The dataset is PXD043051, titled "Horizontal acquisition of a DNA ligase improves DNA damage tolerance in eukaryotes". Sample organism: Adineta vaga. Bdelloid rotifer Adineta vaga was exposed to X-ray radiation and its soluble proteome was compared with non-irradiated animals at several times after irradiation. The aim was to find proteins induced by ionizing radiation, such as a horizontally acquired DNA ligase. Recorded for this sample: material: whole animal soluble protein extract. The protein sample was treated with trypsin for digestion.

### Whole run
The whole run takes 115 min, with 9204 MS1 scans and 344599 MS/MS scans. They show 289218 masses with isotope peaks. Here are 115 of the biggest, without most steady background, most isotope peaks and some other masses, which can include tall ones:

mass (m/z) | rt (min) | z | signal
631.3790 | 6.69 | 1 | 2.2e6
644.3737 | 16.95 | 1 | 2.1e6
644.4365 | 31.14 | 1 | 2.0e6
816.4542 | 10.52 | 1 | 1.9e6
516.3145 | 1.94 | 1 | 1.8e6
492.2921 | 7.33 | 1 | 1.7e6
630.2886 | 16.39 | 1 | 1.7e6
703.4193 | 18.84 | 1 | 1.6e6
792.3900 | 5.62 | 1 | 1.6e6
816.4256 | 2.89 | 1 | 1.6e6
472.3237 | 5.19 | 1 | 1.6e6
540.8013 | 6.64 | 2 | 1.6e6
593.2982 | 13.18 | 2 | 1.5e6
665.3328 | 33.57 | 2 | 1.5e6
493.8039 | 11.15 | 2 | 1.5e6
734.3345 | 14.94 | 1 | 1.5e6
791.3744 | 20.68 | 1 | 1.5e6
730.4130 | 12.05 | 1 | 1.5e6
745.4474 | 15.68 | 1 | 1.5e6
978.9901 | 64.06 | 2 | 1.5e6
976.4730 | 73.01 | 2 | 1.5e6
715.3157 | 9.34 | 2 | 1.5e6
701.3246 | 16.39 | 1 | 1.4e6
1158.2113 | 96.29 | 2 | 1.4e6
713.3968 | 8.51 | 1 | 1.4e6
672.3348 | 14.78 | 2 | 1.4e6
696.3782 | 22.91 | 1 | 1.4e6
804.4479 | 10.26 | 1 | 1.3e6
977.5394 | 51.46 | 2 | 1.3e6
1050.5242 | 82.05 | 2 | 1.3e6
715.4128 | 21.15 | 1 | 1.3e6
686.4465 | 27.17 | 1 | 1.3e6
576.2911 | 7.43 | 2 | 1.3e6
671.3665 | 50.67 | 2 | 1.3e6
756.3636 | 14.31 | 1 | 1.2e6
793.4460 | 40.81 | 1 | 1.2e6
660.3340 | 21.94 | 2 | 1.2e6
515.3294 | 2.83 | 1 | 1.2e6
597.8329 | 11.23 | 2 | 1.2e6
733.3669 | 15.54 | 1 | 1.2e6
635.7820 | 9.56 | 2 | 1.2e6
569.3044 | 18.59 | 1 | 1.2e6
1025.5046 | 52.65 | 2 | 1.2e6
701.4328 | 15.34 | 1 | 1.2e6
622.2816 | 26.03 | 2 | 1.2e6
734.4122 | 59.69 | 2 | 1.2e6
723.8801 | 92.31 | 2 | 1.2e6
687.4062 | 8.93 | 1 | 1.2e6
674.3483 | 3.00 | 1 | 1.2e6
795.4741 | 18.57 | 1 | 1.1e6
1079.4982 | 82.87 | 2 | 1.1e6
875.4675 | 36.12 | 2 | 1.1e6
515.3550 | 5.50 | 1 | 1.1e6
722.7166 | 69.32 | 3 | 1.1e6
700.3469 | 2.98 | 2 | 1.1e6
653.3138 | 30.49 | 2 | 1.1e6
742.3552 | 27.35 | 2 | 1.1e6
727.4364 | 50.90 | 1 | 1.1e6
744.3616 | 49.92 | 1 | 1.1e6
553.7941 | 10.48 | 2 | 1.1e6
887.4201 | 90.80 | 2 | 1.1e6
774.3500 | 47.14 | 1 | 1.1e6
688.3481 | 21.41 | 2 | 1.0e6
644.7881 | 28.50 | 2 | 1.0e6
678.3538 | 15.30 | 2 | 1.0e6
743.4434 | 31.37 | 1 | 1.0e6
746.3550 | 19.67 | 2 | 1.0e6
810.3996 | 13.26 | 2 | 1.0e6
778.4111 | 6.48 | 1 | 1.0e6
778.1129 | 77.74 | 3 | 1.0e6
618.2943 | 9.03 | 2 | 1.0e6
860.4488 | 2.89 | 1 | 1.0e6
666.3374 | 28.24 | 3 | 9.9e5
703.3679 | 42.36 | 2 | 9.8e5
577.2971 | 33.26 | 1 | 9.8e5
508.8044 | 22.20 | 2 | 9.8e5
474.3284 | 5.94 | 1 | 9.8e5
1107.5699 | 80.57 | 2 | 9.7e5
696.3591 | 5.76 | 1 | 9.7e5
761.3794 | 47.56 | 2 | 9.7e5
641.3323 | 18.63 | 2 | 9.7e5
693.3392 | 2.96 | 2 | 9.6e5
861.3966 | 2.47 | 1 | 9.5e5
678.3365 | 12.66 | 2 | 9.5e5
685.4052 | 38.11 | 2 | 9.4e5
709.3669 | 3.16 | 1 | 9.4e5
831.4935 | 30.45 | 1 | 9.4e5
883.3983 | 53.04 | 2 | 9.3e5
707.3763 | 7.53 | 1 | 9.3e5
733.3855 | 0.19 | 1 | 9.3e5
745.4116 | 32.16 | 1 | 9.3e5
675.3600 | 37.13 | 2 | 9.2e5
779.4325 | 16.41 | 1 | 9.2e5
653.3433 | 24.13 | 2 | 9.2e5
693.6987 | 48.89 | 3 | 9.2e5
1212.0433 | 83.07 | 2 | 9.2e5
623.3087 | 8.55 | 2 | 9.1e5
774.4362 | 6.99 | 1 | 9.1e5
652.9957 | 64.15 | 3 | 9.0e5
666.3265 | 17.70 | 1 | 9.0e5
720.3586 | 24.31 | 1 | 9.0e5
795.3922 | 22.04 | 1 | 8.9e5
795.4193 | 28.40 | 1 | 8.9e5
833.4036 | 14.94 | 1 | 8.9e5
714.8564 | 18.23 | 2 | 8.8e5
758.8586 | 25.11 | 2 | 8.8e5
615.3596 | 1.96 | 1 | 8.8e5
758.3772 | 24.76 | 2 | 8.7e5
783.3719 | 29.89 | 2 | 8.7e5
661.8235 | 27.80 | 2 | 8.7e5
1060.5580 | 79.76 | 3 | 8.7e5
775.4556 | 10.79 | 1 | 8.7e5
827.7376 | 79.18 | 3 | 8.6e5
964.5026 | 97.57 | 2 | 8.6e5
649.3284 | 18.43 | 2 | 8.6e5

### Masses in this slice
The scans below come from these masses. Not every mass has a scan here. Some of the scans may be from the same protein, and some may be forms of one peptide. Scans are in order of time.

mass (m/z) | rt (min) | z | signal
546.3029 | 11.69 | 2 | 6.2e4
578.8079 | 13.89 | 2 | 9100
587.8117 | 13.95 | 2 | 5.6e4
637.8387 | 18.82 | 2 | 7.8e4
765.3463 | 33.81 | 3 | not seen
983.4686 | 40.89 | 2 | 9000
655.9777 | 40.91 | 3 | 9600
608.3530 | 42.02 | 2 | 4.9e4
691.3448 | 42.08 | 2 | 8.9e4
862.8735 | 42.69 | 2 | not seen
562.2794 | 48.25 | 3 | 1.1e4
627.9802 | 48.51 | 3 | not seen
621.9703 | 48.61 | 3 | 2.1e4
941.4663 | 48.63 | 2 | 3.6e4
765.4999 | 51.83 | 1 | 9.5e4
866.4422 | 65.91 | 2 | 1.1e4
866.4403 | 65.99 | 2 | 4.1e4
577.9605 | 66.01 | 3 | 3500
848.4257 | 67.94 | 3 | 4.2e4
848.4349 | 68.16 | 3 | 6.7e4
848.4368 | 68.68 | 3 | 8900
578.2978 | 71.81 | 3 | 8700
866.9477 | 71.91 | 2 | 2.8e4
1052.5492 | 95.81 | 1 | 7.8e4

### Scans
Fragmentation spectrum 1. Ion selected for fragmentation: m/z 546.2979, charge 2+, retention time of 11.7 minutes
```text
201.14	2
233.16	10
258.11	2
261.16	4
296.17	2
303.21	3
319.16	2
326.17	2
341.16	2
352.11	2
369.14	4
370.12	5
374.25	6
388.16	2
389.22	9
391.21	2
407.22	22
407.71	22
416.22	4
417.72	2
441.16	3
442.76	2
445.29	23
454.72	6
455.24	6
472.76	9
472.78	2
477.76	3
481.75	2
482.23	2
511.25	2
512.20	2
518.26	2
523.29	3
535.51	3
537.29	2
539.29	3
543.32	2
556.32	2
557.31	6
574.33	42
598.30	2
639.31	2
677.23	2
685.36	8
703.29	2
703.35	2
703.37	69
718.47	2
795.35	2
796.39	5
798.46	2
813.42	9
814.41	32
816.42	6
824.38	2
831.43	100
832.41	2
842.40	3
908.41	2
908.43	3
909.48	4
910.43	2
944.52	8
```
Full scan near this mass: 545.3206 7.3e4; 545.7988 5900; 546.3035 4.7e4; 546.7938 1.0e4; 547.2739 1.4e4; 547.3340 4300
Candidates:
1. FIQEEAAKR: 0.99
Source protein: a variant or close relative of threonine--tRNA ligase (XAT740_LOCUS24591, A0A814XQF4, Adineta ricciae)
Ions assigned: [(831.43, "y7+"), (703.37, "y6+"), (574.33, "y5+"), (814.41, "y7-NH3+"), (445.29, "y4+"), (407.71, "y7-NH3++"), (407.22, "y7-H2O++"), (233.16, "a2+"), (813.42, "y7-H2O+"), (389.22, "b3+"), (472.76, "y8++"), (685.36, "y6-H2O+"), (944.52, "y8+"), (374.25, "y3+"), (557.31, "y5-NH3+"), (416.22, "y7++"), (261.16, "b2+"), (303.21, "y2+"), (258.11, "internal QE"), (518.26, "b4+"), (556.32, "y5-H2O+"), (537.29, "precursor-H2O++")]

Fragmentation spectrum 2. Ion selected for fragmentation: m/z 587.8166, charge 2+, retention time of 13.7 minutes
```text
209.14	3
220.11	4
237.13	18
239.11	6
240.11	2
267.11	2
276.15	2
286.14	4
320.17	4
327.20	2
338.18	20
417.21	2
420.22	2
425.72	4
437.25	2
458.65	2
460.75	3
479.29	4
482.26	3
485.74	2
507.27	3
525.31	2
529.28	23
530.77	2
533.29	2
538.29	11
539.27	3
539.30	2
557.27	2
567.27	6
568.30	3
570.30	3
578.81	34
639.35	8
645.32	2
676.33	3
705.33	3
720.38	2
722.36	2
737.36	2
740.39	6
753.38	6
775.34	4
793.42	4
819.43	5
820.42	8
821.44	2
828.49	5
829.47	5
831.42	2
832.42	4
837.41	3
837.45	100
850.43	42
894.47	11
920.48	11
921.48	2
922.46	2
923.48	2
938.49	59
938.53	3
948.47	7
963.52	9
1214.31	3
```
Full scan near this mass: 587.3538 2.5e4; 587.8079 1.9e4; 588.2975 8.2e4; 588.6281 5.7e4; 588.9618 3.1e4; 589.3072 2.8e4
Candidates:
1. VHTPTTTVYR: 0.99
Source protein: threonine--tRNA ligase (XAT740_LOCUS24591, A0A814XQF4, Adineta ricciae)
Ions assigned: [(837.45, "b8+"), (938.49, "y8+"), (578.81, "precursor-H2O++"), (529.28, "y9-H2O++"), (338.18, "b3+"), (237.13, "b2+"), (538.29, "y9++"), (920.48, "y8-H2O+"), (820.42, "y7-NH3+"), (639.35, "y5+"), (740.39, "y6+"), (239.11, "internal HT"), (819.43, "b8-H2O+"), (320.17, "y5++"), (460.75, "y8-H2O++"), (209.14, "a2+"), (420.22, "y3-NH3+"), (437.25, "y3+"), (921.48, "y8-NH3+"), (720.38, "b7-H2O+")]

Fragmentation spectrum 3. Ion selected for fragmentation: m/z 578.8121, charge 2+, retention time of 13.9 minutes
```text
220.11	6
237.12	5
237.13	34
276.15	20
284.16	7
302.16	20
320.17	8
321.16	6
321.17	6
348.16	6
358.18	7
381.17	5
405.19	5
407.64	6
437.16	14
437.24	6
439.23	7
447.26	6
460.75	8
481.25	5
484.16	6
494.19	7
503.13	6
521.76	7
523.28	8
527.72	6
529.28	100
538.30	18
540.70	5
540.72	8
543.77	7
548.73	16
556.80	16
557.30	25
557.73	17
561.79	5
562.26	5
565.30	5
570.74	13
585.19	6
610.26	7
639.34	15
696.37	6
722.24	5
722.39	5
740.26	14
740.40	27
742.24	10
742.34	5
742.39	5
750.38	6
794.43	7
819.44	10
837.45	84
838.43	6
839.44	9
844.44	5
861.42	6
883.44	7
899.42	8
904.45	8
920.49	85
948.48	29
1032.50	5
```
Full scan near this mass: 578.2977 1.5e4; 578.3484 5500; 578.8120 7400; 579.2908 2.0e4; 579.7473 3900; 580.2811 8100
Compared with scan 2, this peptide measures about 18.01 Da lighter. Shared peaks include scan 2's b2+, y3+, y5+ and y6+. Shifted by that mass, divided by the ion's charge: that scan's b3+ to 320.17, b8+ to 819.44, y8+ to 920.49, y9++ to 529.28.
Candidates:
1. VHT[Dehydrated]PTTTVYR: 0.90
Source protein: threonine--tRNA ligase (XAT740_LOCUS24591, A0A814XQF4, Adineta ricciae)
Ions assigned: [(529.28, "y9++"), (920.49, "y8+"), (837.45, "y7+"), (237.13, "b2+"), (740.40, "y6+"), (302.16, "b3-H2O+"), (538.30, "y4+"), (639.34, "y5+"), (819.44, "b8+"), (460.75, "y8++"), (320.17, "b3+"), (437.24, "y3+"), (321.16, "y2-NH3+"), (722.39, "y6-H2O+")]

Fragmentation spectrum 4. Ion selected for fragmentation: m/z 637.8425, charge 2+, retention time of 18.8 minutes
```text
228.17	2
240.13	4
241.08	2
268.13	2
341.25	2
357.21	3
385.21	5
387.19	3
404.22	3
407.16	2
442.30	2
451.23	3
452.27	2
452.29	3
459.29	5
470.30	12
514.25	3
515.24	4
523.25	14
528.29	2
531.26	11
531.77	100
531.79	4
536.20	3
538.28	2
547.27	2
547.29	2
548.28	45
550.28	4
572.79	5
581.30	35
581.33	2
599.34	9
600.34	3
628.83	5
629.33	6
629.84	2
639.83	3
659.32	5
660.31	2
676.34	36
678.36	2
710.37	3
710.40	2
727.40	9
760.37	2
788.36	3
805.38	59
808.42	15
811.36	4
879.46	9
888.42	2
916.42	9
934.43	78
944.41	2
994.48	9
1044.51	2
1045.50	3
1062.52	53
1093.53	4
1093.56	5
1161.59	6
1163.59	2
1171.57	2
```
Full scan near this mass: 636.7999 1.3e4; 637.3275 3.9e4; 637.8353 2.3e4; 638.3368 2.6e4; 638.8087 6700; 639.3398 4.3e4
Candidates:
1. IVKEEQPFER: 0.99
Source protein: threonine--tRNA ligase (XAT740_LOCUS24591, A0A814XQF4, Adineta ricciae)
Ions assigned: [(531.77, "y8++"), (934.43, "y7+"), (805.38, "y6+"), (1062.52, "y8+"), (548.28, "y4+"), (676.34, "y5+"), (581.30, "y9++"), (523.25, "y8-NH3++"), (470.30, "b4+"), (531.26, "y4-NH3+"), (916.42, "y7-H2O+"), (727.40, "b6+"), (599.34, "b5+"), (629.33, "precursor-NH3++"), (1161.59, "y9+"), (628.83, "precursor-H2O++"), (659.32, "y5-NH3+"), (572.79, "y9-NH3++"), (515.24, "internal KEEQ"), (387.19, "internal KEE"), (357.21, "internal VKE"), (404.22, "b7-NH3++"), (451.23, "y3+"), (452.29, "b4-H2O+"), (710.37, "b6-NH3+"), (1045.50, "y8-NH3+"), (788.36, "y6-NH3+"), (581.33, "b5-H2O+"), (1044.51, "y8-H2O+"), (228.17, "internal VK"), (341.25, "b3+")]

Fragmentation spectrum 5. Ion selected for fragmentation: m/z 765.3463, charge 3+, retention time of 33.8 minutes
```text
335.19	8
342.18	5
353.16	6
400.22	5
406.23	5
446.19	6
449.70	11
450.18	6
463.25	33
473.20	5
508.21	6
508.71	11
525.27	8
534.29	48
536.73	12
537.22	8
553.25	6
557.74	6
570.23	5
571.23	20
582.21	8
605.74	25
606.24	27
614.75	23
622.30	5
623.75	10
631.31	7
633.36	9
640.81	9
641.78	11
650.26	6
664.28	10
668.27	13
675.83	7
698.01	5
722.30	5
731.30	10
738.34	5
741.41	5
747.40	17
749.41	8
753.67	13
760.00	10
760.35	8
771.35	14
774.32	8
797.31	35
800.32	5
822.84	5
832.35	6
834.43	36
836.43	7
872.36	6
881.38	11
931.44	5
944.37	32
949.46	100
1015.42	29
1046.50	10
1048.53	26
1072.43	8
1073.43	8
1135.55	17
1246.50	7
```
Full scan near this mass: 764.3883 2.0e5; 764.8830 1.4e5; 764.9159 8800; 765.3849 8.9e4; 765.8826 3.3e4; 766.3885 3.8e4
Candidates: no peptide assigned

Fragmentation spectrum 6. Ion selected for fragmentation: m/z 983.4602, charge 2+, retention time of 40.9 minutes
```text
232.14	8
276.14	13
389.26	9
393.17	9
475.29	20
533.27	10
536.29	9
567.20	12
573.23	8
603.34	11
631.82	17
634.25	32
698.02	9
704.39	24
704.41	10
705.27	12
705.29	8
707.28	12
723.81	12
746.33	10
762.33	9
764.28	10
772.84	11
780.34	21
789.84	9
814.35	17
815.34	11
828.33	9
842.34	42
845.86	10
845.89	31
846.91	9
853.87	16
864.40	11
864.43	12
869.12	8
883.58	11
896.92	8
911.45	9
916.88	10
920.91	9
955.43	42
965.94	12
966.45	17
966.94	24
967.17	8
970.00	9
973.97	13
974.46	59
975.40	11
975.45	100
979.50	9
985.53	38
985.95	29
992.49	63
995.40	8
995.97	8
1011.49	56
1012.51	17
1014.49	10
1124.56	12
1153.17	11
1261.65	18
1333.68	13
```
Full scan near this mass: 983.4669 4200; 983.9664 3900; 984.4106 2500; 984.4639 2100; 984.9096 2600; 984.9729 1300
Candidates:
1. FQQDDAHIFC[Carbamidomethyl]TQSQIK: 0.99
Source protein: a variant or close relative of threonine--tRNA ligase (XAT740_LOCUS24591, A0A814XQF4, Adineta ricciae)
Ions assigned: [(974.46, "precursor-H2O++"), (1011.49, "y8+"), (842.34, "b7+"), (955.43, "b8+"), (634.25, "b5+"), (845.89, "y14++"), (704.39, "y6+"), (475.29, "y4+"), (1261.65, "y10+"), (814.35, "a7+"), (853.87, "b14++"), (276.14, "b2+"), (864.43, "y7+"), (1124.56, "y9+"), (603.34, "y5+"), (746.33, "b12++"), (789.84, "b13++"), (705.29, "b6+")]

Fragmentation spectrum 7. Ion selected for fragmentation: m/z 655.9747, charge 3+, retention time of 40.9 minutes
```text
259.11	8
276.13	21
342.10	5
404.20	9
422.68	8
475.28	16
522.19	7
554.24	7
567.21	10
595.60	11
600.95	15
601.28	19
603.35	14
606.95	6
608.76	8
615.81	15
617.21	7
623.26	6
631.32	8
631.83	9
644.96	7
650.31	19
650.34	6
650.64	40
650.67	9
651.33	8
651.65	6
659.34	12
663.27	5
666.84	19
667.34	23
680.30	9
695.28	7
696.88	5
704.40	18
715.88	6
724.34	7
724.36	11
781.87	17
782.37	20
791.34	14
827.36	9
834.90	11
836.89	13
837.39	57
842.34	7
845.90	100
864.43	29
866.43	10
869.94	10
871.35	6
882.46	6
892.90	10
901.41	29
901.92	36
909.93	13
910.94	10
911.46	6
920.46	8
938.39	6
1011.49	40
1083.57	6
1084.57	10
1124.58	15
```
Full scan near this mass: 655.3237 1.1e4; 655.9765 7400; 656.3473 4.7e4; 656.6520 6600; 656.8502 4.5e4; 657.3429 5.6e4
The same neutral mass as scan 6, in a different charge state and at about the same time. The peaks in common include that scan's b7+, y4+, y5+, y6+, y7+, y8+, y9+ and y14++.
Candidates:
1. FQQDDAHIFC[Carbamidomethyl]TQSQIK: 0.99
Source protein: a variant or close relative of threonine--tRNA ligase (XAT740_LOCUS24591, A0A814XQF4, Adineta ricciae)
Ions assigned: [(845.90, "y14++"), (837.39, "y14-NH3++"), (650.64, "precursor-NH3+++ M+1"), (1011.49, "y8+"), (901.92, "b15-H2O++ M+1"), (901.41, "b15-H2O++"), (864.43, "y7+"), (276.13, "b2+"), (782.37, "y13++ M+1"), (666.84, "y11++"), (650.31, "precursor-NH3+++"), (704.40, "y6+"), (781.87, "y13++"), (475.28, "y4+"), (1124.58, "y9+"), (603.35, "y5+"), (909.93, "y15++"), (836.89, "y14-H2O++"), (724.36, "y12++"), (631.83, "y10++ M+1"), (404.20, "b3+"), (631.32, "y10++"), (259.11, "b2-NH3+"), (617.21, "b5-NH3+"), (842.34, "b7+"), (623.26, "b10-NH3++"), (938.39, "b8-NH3+"), (606.95, "y15+++")]

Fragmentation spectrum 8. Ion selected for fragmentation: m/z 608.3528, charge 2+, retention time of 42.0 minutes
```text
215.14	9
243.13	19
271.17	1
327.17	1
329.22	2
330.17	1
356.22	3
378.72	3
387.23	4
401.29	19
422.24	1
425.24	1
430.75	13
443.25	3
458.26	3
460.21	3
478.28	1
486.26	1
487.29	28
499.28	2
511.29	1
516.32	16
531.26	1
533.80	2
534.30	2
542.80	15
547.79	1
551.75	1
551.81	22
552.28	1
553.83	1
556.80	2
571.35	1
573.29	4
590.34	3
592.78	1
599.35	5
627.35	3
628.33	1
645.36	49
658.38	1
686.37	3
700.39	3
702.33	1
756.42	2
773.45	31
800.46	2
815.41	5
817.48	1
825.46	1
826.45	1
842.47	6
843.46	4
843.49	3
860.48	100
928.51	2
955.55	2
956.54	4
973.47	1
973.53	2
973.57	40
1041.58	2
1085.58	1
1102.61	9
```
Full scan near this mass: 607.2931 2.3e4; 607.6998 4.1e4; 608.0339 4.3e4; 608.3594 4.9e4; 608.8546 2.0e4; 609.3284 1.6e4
Candidates:
1. LEISKEDLLR: 0.99
Source protein: threonine--tRNA ligase (XAT740_LOCUS24591, A0A814XQF4, Adineta ricciae)
Ions assigned: [(860.48, "y7+"), (645.36, "y5+"), (973.57, "y8+"), (773.45, "y6+"), (487.29, "y8++"), (551.81, "y9++"), (243.13, "b2+"), (401.29, "y3+"), (516.32, "y4+"), (542.80, "y9-H2O++"), (430.75, "y7++"), (215.14, "a2+"), (1102.61, "y9+"), (842.47, "y7-H2O+"), (599.35, "precursor-H2O++"), (815.41, "b7+"), (387.23, "y6++"), (956.54, "y8-NH3+"), (843.46, "y7-NH3+"), (460.21, "internal SKED"), (700.39, "b6+"), (443.25, "b4+"), (378.72, "y6-NH3++"), (627.35, "y5-H2O+"), (356.22, "b3+"), (458.26, "internal EISK"), (756.42, "y6-NH3+"), (928.51, "b8+"), (499.28, "y4-NH3+"), (1041.58, "b9+"), (955.55, "y8-H2O+"), (478.28, "y8-H2O++"), (628.33, "y5-NH3+"), (571.35, "b5+"), (422.24, "y7-NH3++"), (330.17, "internal EIS"), (425.24, "b4-H2O+"), (1085.58, "y9-NH3+"), (271.17, "y2-NH3+"), (486.26, "internal KEDL")]

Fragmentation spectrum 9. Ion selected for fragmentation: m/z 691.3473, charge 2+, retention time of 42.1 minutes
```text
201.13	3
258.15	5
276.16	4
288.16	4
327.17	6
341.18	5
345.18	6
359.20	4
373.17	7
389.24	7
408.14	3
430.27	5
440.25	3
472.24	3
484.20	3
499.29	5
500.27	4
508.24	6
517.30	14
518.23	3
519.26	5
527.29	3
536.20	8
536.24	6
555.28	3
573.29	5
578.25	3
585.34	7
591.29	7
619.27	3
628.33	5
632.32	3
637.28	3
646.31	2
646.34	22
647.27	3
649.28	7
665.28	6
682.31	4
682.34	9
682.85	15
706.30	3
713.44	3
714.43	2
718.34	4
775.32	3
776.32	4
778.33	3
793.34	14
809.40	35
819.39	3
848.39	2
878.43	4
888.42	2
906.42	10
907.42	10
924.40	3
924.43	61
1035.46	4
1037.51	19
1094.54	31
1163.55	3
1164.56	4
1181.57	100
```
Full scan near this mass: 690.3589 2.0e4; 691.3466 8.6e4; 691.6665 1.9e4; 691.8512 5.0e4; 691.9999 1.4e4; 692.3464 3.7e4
Candidates:
1. TVSGLDYEQIEK: 0.99
Source protein: threonine--tRNA ligase (XAT740_LOCUS24591, A0A814XQF4, Adineta ricciae)
Ions assigned: [(1181.57, "y10+"), (924.43, "y7+"), (809.40, "y6+"), (1094.54, "y9+"), (646.34, "y5+"), (1037.51, "y8+"), (682.85, "precursor-H2O++ M+1"), (517.30, "y4+"), (907.42, "y7-H2O+ M+1"), (906.42, "y7-H2O+"), (682.34, "precursor-H2O++"), (536.20, "internal DYEQ"), (591.29, "y10++"), (373.17, "internal SGLD"), (389.24, "y3+"), (327.17, "b4-H2O+"), (345.18, "b4+"), (519.26, "y8++"), (628.33, "y5-H2O+"), (258.15, "y2-H2O+"), (499.29, "y4-H2O+"), (573.29, "b6+"), (276.16, "y2+"), (718.34, "b7-H2O+"), (1164.56, "y10-H2O+ M+1"), (500.27, "y4-NH3+"), (288.16, "b3+"), (440.25, "b5-H2O+"), (1163.55, "y10-H2O+"), (408.14, "internal DYE"), (555.28, "b6-H2O+")]

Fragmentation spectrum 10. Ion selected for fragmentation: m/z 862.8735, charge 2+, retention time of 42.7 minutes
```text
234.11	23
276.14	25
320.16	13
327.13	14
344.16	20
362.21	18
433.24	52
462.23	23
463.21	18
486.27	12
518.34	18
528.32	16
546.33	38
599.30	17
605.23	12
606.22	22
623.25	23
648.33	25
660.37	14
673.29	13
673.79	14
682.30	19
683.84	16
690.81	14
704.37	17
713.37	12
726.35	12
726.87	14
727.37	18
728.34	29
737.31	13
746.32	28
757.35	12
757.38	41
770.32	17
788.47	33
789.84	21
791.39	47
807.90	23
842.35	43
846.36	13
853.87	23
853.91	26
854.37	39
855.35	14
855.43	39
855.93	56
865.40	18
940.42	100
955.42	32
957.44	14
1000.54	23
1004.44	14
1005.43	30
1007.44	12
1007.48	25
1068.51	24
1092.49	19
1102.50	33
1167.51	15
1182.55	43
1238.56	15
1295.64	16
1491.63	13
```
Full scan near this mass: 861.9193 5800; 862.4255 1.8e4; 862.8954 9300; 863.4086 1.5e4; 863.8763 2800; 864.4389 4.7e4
Against scan 7, the neutral mass is about 241.17 Da lighter. The peaks in common include that scan's b2+ and b7+. Shifted by that mass: that scan's y4+ to 234.11 (y2+ here), y7+ to 623.25 (y5+ here), y8+ to 770.32 (y6+ here).
Candidates:
1. FQQDDAHIFC[Carbamidomethyl]TQSQ: 0.99
Source protein: a variant or close relative of threonine--tRNA ligase (XAT740_LOCUS24591, A0A814XQF4, Adineta ricciae)
Ions assigned: [(842.35, "b7+"), (854.37, "precursor-NH3++"), (1102.50, "b9+"), (955.42, "b8+"), (746.32, "b12++"), (276.14, "b2+"), (853.87, "precursor-H2O++"), (234.11, "y2+"), (623.25, "y5+"), (606.22, "y5-NH3+"), (789.84, "b13++"), (344.16, "y3-H2O+"), (682.30, "b11++"), (865.40, "y7-H2O+"), (463.21, "y4+"), (770.32, "y6+"), (673.79, "b11-NH3++"), (1491.63, "b12+"), (737.31, "b12-H2O++"), (673.29, "b11-H2O++"), (605.23, "y5-H2O+")]

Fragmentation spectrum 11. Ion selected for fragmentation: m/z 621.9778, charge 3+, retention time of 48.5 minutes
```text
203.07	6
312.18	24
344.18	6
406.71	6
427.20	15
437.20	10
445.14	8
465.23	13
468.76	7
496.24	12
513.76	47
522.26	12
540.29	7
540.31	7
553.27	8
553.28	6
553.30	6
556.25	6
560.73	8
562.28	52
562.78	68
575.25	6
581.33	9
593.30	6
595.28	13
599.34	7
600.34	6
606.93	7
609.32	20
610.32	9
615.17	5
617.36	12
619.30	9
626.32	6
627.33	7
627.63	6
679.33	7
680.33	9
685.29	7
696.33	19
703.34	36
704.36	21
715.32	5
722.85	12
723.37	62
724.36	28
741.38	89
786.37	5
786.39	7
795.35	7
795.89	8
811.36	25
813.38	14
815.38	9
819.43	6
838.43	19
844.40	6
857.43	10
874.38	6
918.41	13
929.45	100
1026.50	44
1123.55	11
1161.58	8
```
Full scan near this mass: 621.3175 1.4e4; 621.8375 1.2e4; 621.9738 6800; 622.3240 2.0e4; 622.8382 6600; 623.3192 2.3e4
Candidates:
1. ST[Dehydrated]LTELNPPPEYIDHR: 0.30
2. STLT[Dehydrated]ELNPPPEYIDHR: 0.25
3. S[Dehydrated]TLTELNPPPEYIDHR: 0.20
4. STLTE[Dehydrated]LNPPPEYIDHR: 0.10
Source protein: threonine--tRNA ligase (XAT740_LOCUS24591, A0A814XQF4, Adineta ricciae)
Ions assigned under the best match: [(929.45, "y7+"), (741.38, "b7+"), (562.78, "y9++ M+1"), (723.37, "b7-H2O+"), (562.28, "y9++"), (513.76, "y8++"), (1026.50, "y8+"), (703.34, "y5+"), (724.36, "b7-NH3+"), (312.18, "y2+"), (609.32, "b6-H2O+"), (838.43, "b8+"), (427.20, "y3+"), (465.23, "y7++"), (496.24, "b5-H2O+"), (1123.55, "y9+"), (619.30, "y10++"), (815.38, "y6-NH3+"), (553.27, "y9-H2O++"), (1161.58, "b11+"), (540.29, "y4+"), (599.34, "a6+"), (627.33, "b6+"), (344.18, "internal LTE"), (715.32, "internal PPEYID")]

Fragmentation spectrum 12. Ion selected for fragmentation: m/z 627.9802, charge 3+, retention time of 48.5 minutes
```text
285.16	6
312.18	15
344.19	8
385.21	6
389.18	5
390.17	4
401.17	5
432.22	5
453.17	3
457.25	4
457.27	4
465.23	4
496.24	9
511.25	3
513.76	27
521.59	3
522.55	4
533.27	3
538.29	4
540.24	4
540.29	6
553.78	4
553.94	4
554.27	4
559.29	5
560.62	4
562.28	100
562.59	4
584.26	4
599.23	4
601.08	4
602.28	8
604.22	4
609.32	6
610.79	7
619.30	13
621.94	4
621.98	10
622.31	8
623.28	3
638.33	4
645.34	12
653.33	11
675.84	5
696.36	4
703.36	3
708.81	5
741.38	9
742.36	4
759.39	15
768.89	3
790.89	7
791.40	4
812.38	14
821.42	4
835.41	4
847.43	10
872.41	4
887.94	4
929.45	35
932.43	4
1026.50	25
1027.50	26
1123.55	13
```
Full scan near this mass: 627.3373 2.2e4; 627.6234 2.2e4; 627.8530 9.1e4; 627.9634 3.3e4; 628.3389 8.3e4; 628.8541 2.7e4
Candidates:
1. STLTELNPPPEYIDHR: 0.99
Source protein: threonine--tRNA ligase (XAT740_LOCUS24591, A0A814XQF4, Adineta ricciae)
Ions assigned: [(562.28, "y9++"), (929.45, "y7+"), (513.76, "y8++"), (1027.50, "y8+ M+1"), (1026.50, "y8+"), (759.39, "b7+"), (312.18, "y2+"), (1123.55, "y9+"), (619.30, "y10++"), (645.34, "b6+"), (621.98, "precursor-H2O+++"), (847.43, "y14++"), (741.38, "b7-H2O+"), (622.31, "precursor-NH3+++"), (610.79, "y10-NH3++"), (790.89, "y13++"), (540.29, "y4+"), (385.21, "b4-H2O+"), (675.84, "y11++"), (457.27, "internal LTEL"), (390.17, "internal PEY"), (742.36, "b7-NH3+"), (465.23, "y7++"), (703.36, "y5+")]

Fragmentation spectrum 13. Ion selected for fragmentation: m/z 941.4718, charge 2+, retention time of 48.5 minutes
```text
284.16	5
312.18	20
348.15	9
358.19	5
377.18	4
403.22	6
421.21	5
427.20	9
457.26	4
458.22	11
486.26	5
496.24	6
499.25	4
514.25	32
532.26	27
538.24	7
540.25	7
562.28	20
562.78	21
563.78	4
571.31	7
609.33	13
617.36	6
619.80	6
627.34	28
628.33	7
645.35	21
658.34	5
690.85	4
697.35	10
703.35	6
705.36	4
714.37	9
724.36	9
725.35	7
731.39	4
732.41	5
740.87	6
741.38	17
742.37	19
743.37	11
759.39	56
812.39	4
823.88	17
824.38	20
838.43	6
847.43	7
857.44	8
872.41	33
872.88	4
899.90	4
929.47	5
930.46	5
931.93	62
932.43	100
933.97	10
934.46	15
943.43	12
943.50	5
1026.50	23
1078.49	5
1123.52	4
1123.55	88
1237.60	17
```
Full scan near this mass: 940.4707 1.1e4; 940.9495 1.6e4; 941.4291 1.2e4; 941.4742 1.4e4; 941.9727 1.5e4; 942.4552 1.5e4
Same neutral mass as scan 12, in a different charge state and at about the same time. Recurring here: that scan's b6+, b7+, y2+, y5+, y8+, y9+, y9++ and y14++.
Candidates:
1. STLTELNPPPEYIDHR: 0.99
Source protein: threonine--tRNA ligase (XAT740_LOCUS24591, A0A814XQF4, Adineta ricciae)
Ions assigned: [(1123.55, "y9+"), (759.39, "b7+"), (514.25, "b5-H2O+"), (627.34, "b6-H2O+"), (532.26, "b5+"), (1026.50, "y8+"), (562.78, "y9++ M+1"), (645.35, "b6+"), (562.28, "y9++"), (312.18, "y2+"), (742.37, "b7-NH3+"), (741.38, "b7-H2O+"), (1237.60, "y10+"), (458.22, "internal TELN"), (427.20, "y3+"), (847.43, "y14++"), (703.35, "y5+"), (838.43, "b8-H2O+"), (403.22, "b4+"), (284.16, "b3-H2O+"), (421.21, "internal PPPE"), (731.39, "a7+")]

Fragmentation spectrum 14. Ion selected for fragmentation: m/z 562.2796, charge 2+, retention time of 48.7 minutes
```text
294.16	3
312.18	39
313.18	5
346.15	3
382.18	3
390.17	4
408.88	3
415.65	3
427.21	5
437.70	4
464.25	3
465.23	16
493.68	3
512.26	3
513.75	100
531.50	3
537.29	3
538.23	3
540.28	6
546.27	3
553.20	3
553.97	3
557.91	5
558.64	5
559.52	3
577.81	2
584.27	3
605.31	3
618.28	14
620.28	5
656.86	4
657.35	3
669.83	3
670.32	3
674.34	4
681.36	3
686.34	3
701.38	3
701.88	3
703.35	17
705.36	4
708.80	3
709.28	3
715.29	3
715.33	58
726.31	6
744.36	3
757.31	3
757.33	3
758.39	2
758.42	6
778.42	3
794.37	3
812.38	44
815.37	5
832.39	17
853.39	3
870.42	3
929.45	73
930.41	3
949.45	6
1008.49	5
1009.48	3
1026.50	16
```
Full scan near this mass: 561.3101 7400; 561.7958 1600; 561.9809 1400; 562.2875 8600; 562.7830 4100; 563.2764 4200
Compared with scan 12, the neutral mass is about 758.37 Da lighter. Recurring here: scan 12's y2+, y4+, y5+, y7+, y7++, y8+ and y8++.
Candidates:
1. PPPEYIDHR: 0.99
Source protein: threonine--tRNA ligase (XAT740_LOCUS24591, A0A814XQF4, Adineta ricciae)
Ions assigned: [(513.75, "y8++"), (929.45, "y7+"), (715.33, "internal PPEYID"), (812.38, "b7+"), (312.18, "y2+"), (703.35, "y5+"), (832.39, "y6+"), (465.23, "y7++"), (1026.50, "y8+"), (618.28, "internal PEYID"), (949.45, "b8+"), (540.28, "y4+"), (815.37, "y6-NH3+"), (427.21, "y3+"), (1008.49, "y8-H2O+"), (390.17, "internal PEY"), (584.27, "b5+"), (686.34, "y5-NH3+"), (794.37, "b7-H2O+"), (1009.48, "y8-NH3+")]

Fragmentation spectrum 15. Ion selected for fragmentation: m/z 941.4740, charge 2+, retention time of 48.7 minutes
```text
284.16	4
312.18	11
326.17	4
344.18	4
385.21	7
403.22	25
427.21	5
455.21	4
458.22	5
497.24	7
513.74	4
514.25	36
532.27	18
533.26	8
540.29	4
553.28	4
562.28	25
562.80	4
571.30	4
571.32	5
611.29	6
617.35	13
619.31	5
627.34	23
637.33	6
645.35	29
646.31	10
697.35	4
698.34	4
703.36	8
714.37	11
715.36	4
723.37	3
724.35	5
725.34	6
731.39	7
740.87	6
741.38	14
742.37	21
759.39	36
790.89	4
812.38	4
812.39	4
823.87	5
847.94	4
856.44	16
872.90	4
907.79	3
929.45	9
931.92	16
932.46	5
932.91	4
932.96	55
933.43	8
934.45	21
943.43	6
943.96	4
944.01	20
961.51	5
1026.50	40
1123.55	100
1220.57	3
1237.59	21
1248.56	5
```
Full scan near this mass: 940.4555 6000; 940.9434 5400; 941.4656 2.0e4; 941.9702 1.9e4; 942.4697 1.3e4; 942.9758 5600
The same precursor as scan 13 and at about the same time. Recurring here: scan 13's b7+, y2+, y3+, y5+, y8+, y9+, y9++ and y10+.
Candidates:
1. STLTELNPPPEYIDHR: 0.99
Source protein: threonine--tRNA ligase (XAT740_LOCUS24591, A0A814XQF4, Adineta ricciae)
Ions assigned: [(1123.55, "y9+"), (932.96, "precursor-NH3++"), (1026.50, "y8+"), (759.39, "b7+"), (514.25, "b5-H2O+"), (645.35, "b6+"), (562.28, "y9++"), (403.22, "b4+"), (627.34, "b6-H2O+"), (1237.59, "y10+"), (742.37, "b7-NH3+"), (532.27, "b5+"), (856.44, "b8+"), (741.38, "b7-H2O+"), (617.35, "a6+"), (312.18, "y2+"), (929.45, "y7+"), (703.36, "y5+"), (731.39, "a7+"), (385.21, "b4-H2O+"), (458.22, "internal TELN"), (427.21, "y3+"), (932.46, "precursor-H2O++"), (619.31, "y10++"), (790.89, "y13++"), (326.17, "internal LTE-H2O"), (513.74, "y8++"), (540.29, "y4+"), (553.28, "y9-H2O++"), (344.18, "internal LTE"), (284.16, "b3-H2O+"), (1220.57, "y10-NH3+")]

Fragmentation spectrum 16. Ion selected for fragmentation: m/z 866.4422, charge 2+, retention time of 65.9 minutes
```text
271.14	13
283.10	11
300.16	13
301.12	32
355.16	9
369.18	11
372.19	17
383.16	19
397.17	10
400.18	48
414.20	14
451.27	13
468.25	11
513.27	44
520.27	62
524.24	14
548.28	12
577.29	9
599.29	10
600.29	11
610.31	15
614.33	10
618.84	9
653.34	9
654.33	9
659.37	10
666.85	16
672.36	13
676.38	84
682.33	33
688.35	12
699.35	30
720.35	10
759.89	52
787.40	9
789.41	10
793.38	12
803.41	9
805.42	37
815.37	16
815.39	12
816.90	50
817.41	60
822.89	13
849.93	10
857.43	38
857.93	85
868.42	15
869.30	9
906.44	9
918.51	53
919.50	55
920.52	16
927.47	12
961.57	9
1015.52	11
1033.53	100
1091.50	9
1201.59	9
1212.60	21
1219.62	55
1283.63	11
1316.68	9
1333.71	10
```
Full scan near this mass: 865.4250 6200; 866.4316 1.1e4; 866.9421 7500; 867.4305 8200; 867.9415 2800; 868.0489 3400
Candidates:
1. VNGELWDLERPFEK: 0.99
Source protein: threonine--tRNA ligase (XAT740_LOCUS24591, A0A814XQF4, Adineta ricciae)
Ions assigned: [(1033.53, "y8+"), (857.93, "precursor-NH3++"), (676.38, "y5+"), (520.27, "y4+"), (817.41, "y13++ M+1"), (1219.62, "y9+"), (918.51, "y7+"), (759.89, "y12++"), (816.90, "y13++"), (400.18, "b4+"), (513.27, "b5+"), (857.43, "precursor-H2O++"), (805.42, "y6+"), (682.33, "b6-NH3+"), (301.12, "internal NGE"), (699.35, "b6+"), (1212.60, "b10+"), (383.16, "b4-NH3+"), (372.19, "a4+"), (666.85, "y10++"), (610.31, "y9++"), (414.20, "internal NGEL"), (271.14, "b3+"), (300.16, "internal GEL"), (927.47, "b8+"), (793.38, "b13++"), (1015.52, "y8-H2O+"), (283.10, "internal NGE-H2O"), (720.35, "b12-NH3++"), (1201.59, "y9-H2O+"), (787.40, "y6-H2O+")]

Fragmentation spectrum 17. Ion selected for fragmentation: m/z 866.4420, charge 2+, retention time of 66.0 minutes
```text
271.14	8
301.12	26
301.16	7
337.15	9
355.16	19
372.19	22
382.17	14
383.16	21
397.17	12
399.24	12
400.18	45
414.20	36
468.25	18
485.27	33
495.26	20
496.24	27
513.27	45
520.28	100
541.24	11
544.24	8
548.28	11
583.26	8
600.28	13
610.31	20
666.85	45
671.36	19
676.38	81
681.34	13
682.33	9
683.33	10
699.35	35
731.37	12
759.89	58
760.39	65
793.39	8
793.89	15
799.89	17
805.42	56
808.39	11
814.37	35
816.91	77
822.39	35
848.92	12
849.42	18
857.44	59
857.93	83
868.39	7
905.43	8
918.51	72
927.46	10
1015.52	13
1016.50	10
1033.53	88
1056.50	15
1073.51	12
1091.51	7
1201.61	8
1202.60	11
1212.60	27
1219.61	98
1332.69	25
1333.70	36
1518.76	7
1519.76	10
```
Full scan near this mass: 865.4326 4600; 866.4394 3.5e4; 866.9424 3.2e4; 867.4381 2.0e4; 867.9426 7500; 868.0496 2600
The same precursor as scan 16 and at about the same time. The peaks in common include scan 16's y6+, y7+, y8+, y9+, y9++, y10++, y12++ and y13++.
Candidates:
1. VNGELWDLERPFEK: 0.99
Source protein: threonine--tRNA ligase (XAT740_LOCUS24591, A0A814XQF4, Adineta ricciae)
Ions assigned: [(520.28, "y4+"), (1219.61, "y9+"), (1033.53, "y8+"), (857.93, "precursor-NH3++"), (676.38, "y5+"), (816.91, "y13++"), (918.51, "y7+"), (760.39, "y12++ M+1"), (857.44, "precursor-H2O++"), (759.89, "y12++"), (805.42, "y6+"), (400.18, "b4+"), (666.85, "y10++"), (513.27, "b5+"), (1333.70, "y10+ M+1"), (414.20, "internal NGEL"), (699.35, "b6+"), (814.37, "b7+"), (485.27, "a5+"), (496.24, "b5-NH3+"), (1212.60, "b10+"), (301.12, "internal NGE"), (1332.69, "y10+"), (372.19, "a4+"), (383.16, "b4-NH3+"), (495.26, "b5-H2O+"), (610.31, "y9++"), (671.36, "a6+"), (1056.50, "b9+"), (793.89, "b13++ M+1"), (382.17, "b4-H2O+"), (1015.52, "y8-H2O+"), (681.34, "b6-H2O+"), (731.37, "y11++"), (1202.60, "y9-NH3+"), (808.39, "y13-NH3++"), (1016.50, "y8-NH3+"), (927.46, "b8+"), (1519.76, "y12+ M+1"), (682.33, "b6-NH3+"), (271.14, "b3+"), (793.39, "b13++"), (1201.61, "y9-H2O+"), (1518.76, "y12+")]

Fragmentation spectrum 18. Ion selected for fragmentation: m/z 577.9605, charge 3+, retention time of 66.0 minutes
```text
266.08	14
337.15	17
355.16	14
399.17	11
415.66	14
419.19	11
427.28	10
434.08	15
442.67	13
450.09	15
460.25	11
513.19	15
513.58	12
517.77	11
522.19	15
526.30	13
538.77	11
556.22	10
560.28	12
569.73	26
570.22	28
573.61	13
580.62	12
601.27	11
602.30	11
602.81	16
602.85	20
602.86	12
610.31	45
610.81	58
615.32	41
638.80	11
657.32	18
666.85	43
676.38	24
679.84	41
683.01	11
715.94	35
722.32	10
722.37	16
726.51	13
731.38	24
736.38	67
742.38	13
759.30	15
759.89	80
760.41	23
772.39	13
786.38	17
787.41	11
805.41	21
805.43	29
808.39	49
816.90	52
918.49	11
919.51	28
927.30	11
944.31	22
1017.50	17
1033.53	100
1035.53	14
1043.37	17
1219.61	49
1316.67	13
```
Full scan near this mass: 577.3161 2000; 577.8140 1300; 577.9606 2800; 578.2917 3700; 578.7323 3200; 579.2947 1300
Same neutral mass as scan 17, at another charge and at about the same time. Recurring here: that scan's y7+, y8+, y9+, y9++, y10++, y11++, y12++ and y13++.
Candidates:
1. VNGELWDLERPFEK: 0.99
Source protein: threonine--tRNA ligase (XAT740_LOCUS24591, A0A814XQF4, Adineta ricciae)
Ions assigned: [(1033.53, "y8+"), (759.89, "y12++"), (610.81, "y9++ M+1"), (816.90, "y13++"), (1219.61, "y9+"), (808.39, "y13-NH3++"), (610.31, "y9++"), (666.85, "y10++"), (731.38, "y11++"), (676.38, "y5+"), (805.41, "y6+"), (722.37, "y11-H2O++"), (918.49, "y7+"), (787.41, "y6-H2O+")]

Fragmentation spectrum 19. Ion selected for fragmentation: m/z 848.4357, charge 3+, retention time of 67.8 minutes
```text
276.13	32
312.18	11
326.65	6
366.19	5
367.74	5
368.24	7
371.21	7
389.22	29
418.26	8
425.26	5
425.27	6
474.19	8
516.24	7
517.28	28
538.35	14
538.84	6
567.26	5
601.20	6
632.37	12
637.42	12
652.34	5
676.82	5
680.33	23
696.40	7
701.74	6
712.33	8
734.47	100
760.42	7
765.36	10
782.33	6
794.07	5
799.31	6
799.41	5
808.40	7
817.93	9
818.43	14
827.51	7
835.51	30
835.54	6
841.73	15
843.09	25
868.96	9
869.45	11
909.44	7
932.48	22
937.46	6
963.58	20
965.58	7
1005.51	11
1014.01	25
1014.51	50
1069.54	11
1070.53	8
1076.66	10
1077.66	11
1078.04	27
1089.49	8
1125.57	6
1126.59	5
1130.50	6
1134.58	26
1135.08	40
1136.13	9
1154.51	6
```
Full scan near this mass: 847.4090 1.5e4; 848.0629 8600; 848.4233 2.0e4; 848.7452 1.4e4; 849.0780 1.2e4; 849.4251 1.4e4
Candidates:
1. FQLQYQTEEQGT[Formyl]LNTPVIIHR: 0.75
2. another sequence or form: 0.25
Source protein: a variant or close relative of threonine--tRNA ligase (XAT740_LOCUS24591, A0A814XQF4, Adineta ricciae), if the peptide is right
Ions assigned: [(734.47, "y6+"), (1014.51, "y17++ M+1"), (1135.08, "y19++ M+1"), (276.13, "b2+"), (835.51, "y7+"), (389.22, "b3+"), (517.28, "b4+"), (1078.04, "y18++"), (1134.58, "y19++"), (1014.01, "y17++"), (680.33, "b5+"), (932.48, "y16++"), (538.35, "y4+"), (818.43, "y14++ M+1"), (637.42, "y5+"), (312.18, "y2+"), (1005.51, "y17-NH3++"), (1069.54, "y18-NH3++"), (817.93, "y14++"), (418.26, "y7++"), (909.44, "b7+"), (371.21, "b3-H2O+"), (808.40, "b6+"), (1125.57, "y19-H2O++"), (425.26, "y3+"), (652.34, "a5+"), (367.74, "y6++"), (799.41, "y20+++")]

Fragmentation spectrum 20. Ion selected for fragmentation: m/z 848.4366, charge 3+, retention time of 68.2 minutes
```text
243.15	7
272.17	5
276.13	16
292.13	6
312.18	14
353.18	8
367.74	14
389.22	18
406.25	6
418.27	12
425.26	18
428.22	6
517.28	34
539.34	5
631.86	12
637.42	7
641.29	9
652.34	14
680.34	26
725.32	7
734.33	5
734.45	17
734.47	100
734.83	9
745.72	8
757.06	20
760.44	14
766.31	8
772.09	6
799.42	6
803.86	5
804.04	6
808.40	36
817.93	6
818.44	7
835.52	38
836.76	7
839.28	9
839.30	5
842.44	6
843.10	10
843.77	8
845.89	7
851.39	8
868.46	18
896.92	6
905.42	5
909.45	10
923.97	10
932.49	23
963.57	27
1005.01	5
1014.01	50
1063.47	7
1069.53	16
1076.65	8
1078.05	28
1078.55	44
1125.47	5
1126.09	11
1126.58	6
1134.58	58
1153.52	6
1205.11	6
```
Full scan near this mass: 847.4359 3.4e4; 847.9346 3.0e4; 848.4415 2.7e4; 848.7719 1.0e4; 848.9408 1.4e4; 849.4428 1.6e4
Candidates:
1. FQLQYQTEEQGT[Formyl]LNTPVIIHR: 0.80
2. another sequence or form: 0.20
Source protein: a variant or close relative of threonine--tRNA ligase (XAT740_LOCUS24591, A0A814XQF4, Adineta ricciae), if the peptide is right
Ions assigned: [(734.47, "y6+"), (1134.58, "y19++"), (1014.01, "y17++"), (1078.55, "y18++ M+1"), (835.52, "y7+"), (808.40, "b6+"), (517.28, "b4+"), (1078.05, "y18++"), (680.34, "b5+"), (932.49, "y16++"), (389.22, "b3+"), (868.46, "y15++"), (425.26, "y3+"), (276.13, "b2+"), (1069.53, "y18-NH3++"), (312.18, "y2+"), (652.34, "a5+"), (367.74, "y6++"), (418.27, "y7++"), (1126.09, "y19-NH3++"), (909.45, "b7+"), (923.97, "y16-NH3++"), (637.42, "y5+"), (818.44, "y14++ M+1"), (817.93, "y14++"), (842.44, "precursor-H2O+++"), (428.22, "internal QGT[Formyl]L"), (292.13, "internal QY"), (799.42, "y20+++"), (1005.01, "y17-H2O++")]

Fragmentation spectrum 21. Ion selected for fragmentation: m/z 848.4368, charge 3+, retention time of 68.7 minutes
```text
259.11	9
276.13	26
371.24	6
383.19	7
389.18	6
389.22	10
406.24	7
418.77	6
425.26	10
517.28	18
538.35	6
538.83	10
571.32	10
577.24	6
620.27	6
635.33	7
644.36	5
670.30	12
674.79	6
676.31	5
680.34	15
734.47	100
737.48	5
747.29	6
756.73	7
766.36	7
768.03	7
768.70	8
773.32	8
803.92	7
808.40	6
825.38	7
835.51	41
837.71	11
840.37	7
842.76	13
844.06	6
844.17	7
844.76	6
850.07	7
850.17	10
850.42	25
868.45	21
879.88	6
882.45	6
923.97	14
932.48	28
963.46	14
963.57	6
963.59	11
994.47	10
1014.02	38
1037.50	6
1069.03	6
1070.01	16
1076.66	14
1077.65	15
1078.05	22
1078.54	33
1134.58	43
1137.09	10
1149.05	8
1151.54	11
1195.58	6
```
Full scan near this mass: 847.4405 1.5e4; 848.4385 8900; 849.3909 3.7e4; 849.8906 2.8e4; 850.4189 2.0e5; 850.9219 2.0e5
Candidates:
1. FQLQYQT[Formyl]EEQGTLNTPVIIHR: 0.65
2. FQLQYQTEEQGT[Formyl]LNTPVIIHR: 0.20
3. another sequence or form: 0.15
Source protein: a variant or close relative of threonine--tRNA ligase (XAT740_LOCUS24591, A0A814XQF4, Adineta ricciae)
Ions assigned under the best match: [(734.47, "y6+"), (1134.58, "y19++"), (835.51, "y7+"), (1014.02, "y17++"), (1078.54, "y18++ M+1"), (932.48, "y16++"), (276.13, "b2+"), (1078.05, "y18++"), (868.45, "y15++"), (517.28, "b4+"), (680.34, "b5+"), (923.97, "y16-NH3++"), (842.76, "precursor-NH3+++"), (389.22, "b3+"), (425.26, "y3+"), (259.11, "b2-NH3+"), (803.92, "y14++"), (538.35, "y4+"), (1069.03, "y18-H2O++"), (808.40, "b6+")]

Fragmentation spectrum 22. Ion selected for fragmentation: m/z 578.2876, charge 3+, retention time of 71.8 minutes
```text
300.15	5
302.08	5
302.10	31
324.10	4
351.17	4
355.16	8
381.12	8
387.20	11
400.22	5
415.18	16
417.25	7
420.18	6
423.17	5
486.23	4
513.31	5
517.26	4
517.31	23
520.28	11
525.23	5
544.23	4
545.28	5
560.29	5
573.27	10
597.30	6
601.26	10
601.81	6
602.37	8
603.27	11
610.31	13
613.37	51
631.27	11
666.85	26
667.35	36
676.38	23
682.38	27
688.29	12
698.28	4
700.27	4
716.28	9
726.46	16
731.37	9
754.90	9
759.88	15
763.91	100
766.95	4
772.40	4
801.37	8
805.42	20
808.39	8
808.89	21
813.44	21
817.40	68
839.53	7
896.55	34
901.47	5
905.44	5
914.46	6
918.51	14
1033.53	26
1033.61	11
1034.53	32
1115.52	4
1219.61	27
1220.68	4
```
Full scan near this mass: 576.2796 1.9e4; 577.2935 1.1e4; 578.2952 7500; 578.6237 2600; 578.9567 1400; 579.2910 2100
Compared with scan 16, this peptide measures about 0.97 Da heavier. Shared peaks include scan 16's y5+, y6+, y7+, y8+, y9+, y9++, y10++ and y12++. Shifted by that mass, divided by the ion's charge: that scan's y13++ to 817.40.
Candidates:
1. VN[Deamidated]GELWDLERPFEK: 0.99
Source protein: threonine--tRNA ligase (XAT740_LOCUS24591, A0A814XQF4, Adineta ricciae)
Ions assigned: [(817.40, "y13++"), (667.35, "y10++ M+1"), (1034.53, "y8+ M+1"), (302.10, "internal N[Deamidated]GE"), (1219.61, "y9+"), (1033.53, "y8+"), (666.85, "y10++"), (676.38, "y5+"), (808.89, "y13-NH3++"), (805.42, "y6+"), (415.18, "internal N[Deamidated]GEL"), (759.88, "y12++"), (918.51, "y7+"), (610.31, "y9++"), (520.28, "y4+"), (731.37, "y11++"), (808.39, "y13-H2O++"), (300.15, "internal GEL"), (901.47, "y7-NH3+"), (486.23, "internal GELW"), (517.26, "y8++")]

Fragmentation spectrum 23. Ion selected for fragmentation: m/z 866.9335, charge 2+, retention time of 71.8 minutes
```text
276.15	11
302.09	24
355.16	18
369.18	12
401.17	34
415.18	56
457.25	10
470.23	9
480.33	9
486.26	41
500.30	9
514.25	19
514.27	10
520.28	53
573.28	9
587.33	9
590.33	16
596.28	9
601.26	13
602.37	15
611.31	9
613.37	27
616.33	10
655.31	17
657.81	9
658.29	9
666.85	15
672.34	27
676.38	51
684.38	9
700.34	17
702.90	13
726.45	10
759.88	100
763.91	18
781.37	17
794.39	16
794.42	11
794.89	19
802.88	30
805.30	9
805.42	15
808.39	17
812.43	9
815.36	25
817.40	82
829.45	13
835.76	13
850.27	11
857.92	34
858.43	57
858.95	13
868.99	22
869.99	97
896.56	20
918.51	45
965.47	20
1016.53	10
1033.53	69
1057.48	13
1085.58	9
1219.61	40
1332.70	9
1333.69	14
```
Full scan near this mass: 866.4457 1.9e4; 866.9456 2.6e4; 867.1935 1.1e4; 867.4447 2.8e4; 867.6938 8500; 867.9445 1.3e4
Same neutral mass as scan 22, at another charge and at about the same time. Recurring here: that scan's y5+, y6+, y7+, y8+, y9+, y10++, y12++ and y13++.
Candidates:
1. VN[Deamidated]GELWDLERPFEK: 0.99
Source protein: threonine--tRNA ligase (XAT740_LOCUS24591, A0A814XQF4, Adineta ricciae)
Ions assigned: [(759.88, "y12++"), (817.40, "y13++"), (1033.53, "y8+"), (858.43, "precursor-NH3++"), (415.18, "internal N[Deamidated]GEL"), (520.28, "y4+"), (676.38, "y5+"), (918.51, "y7+"), (486.26, "a5+"), (1219.61, "y9+"), (401.17, "b4+"), (857.92, "precursor-H2O++"), (672.34, "a6+"), (815.36, "b7+"), (514.25, "b5+"), (700.34, "b6+"), (808.39, "y13-H2O++"), (666.85, "y10++"), (805.42, "y6+"), (1057.48, "b9+"), (276.15, "y2+"), (1332.70, "y10+")]

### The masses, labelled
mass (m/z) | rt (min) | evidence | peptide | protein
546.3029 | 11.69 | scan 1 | FIQEEAAKR | a variant or close relative of threonine--tRNA ligase (A0A814XQF4)
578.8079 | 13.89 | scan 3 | VHT[Dehydrated]PTTTVYR | threonine--tRNA ligase (A0A814XQF4)
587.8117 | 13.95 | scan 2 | VHTPTTTVYR | threonine--tRNA ligase (A0A814XQF4)
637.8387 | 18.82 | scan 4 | IVKEEQPFER | threonine--tRNA ligase (A0A814XQF4)
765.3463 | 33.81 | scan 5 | unknown | -
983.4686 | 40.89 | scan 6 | FQQDDAHIFC[Carbamidomethyl]TQSQIK | a variant or close relative of threonine--tRNA ligase (A0A814XQF4)
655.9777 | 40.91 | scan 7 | FQQDDAHIFC[Carbamidomethyl]TQSQIK | a variant or close relative of threonine--tRNA ligase (A0A814XQF4)
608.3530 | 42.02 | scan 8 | LEISKEDLLR | threonine--tRNA ligase (A0A814XQF4)
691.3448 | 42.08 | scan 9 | TVSGLDYEQIEK | threonine--tRNA ligase (A0A814XQF4)
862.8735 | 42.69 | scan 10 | FQQDDAHIFC[Carbamidomethyl]TQSQ | a variant or close relative of threonine--tRNA ligase (A0A814XQF4)
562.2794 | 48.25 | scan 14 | PPPEYIDHR | threonine--tRNA ligase (A0A814XQF4)
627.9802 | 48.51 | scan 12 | STLTELNPPPEYIDHR | threonine--tRNA ligase (A0A814XQF4)
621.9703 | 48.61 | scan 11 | ST[Dehydrated]LTELNPPPEYIDHR (site uncertain) | threonine--tRNA ligase (A0A814XQF4)
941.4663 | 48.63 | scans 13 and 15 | STLTELNPPPEYIDHR | threonine--tRNA ligase (A0A814XQF4)
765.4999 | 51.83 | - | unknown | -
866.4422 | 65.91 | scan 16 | VNGELWDLERPFEK | threonine--tRNA ligase (A0A814XQF4)
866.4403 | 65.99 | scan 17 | VNGELWDLERPFEK | threonine--tRNA ligase (A0A814XQF4)
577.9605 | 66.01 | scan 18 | VNGELWDLERPFEK | threonine--tRNA ligase (A0A814XQF4)
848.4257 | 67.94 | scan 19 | FQLQYQTEEQGT[Formyl]LNTPVIIHR (uncertain) | a variant or close relative of threonine--tRNA ligase (A0A814XQF4), if the peptide is right
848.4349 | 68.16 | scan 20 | FQLQYQTEEQGT[Formyl]LNTPVIIHR (uncertain) | a variant or close relative of threonine--tRNA ligase (A0A814XQF4), if the peptide is right
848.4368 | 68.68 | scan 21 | FQLQYQT[Formyl]EEQGTLNTPVIIHR (site uncertain) | a variant or close relative of threonine--tRNA ligase (A0A814XQF4)
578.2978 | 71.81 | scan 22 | VN[Deamidated]GELWDLERPFEK | threonine--tRNA ligase (A0A814XQF4)
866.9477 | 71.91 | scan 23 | VN[Deamidated]GELWDLERPFEK | threonine--tRNA ligase (A0A814XQF4)
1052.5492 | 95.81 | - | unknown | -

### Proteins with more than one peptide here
- Scans 1, 2, 3, 4, 6, 7, 8, 9, 10, 11, 12, 13, 14, 15, 16, 17, 18, 21, 22 and 23: 11 peptides of threonine--tRNA ligase (XAT740_LOCUS24591, A0A814XQF4, Adineta ricciae) or of its close relatives. Scans 19 and 20 may belong here too.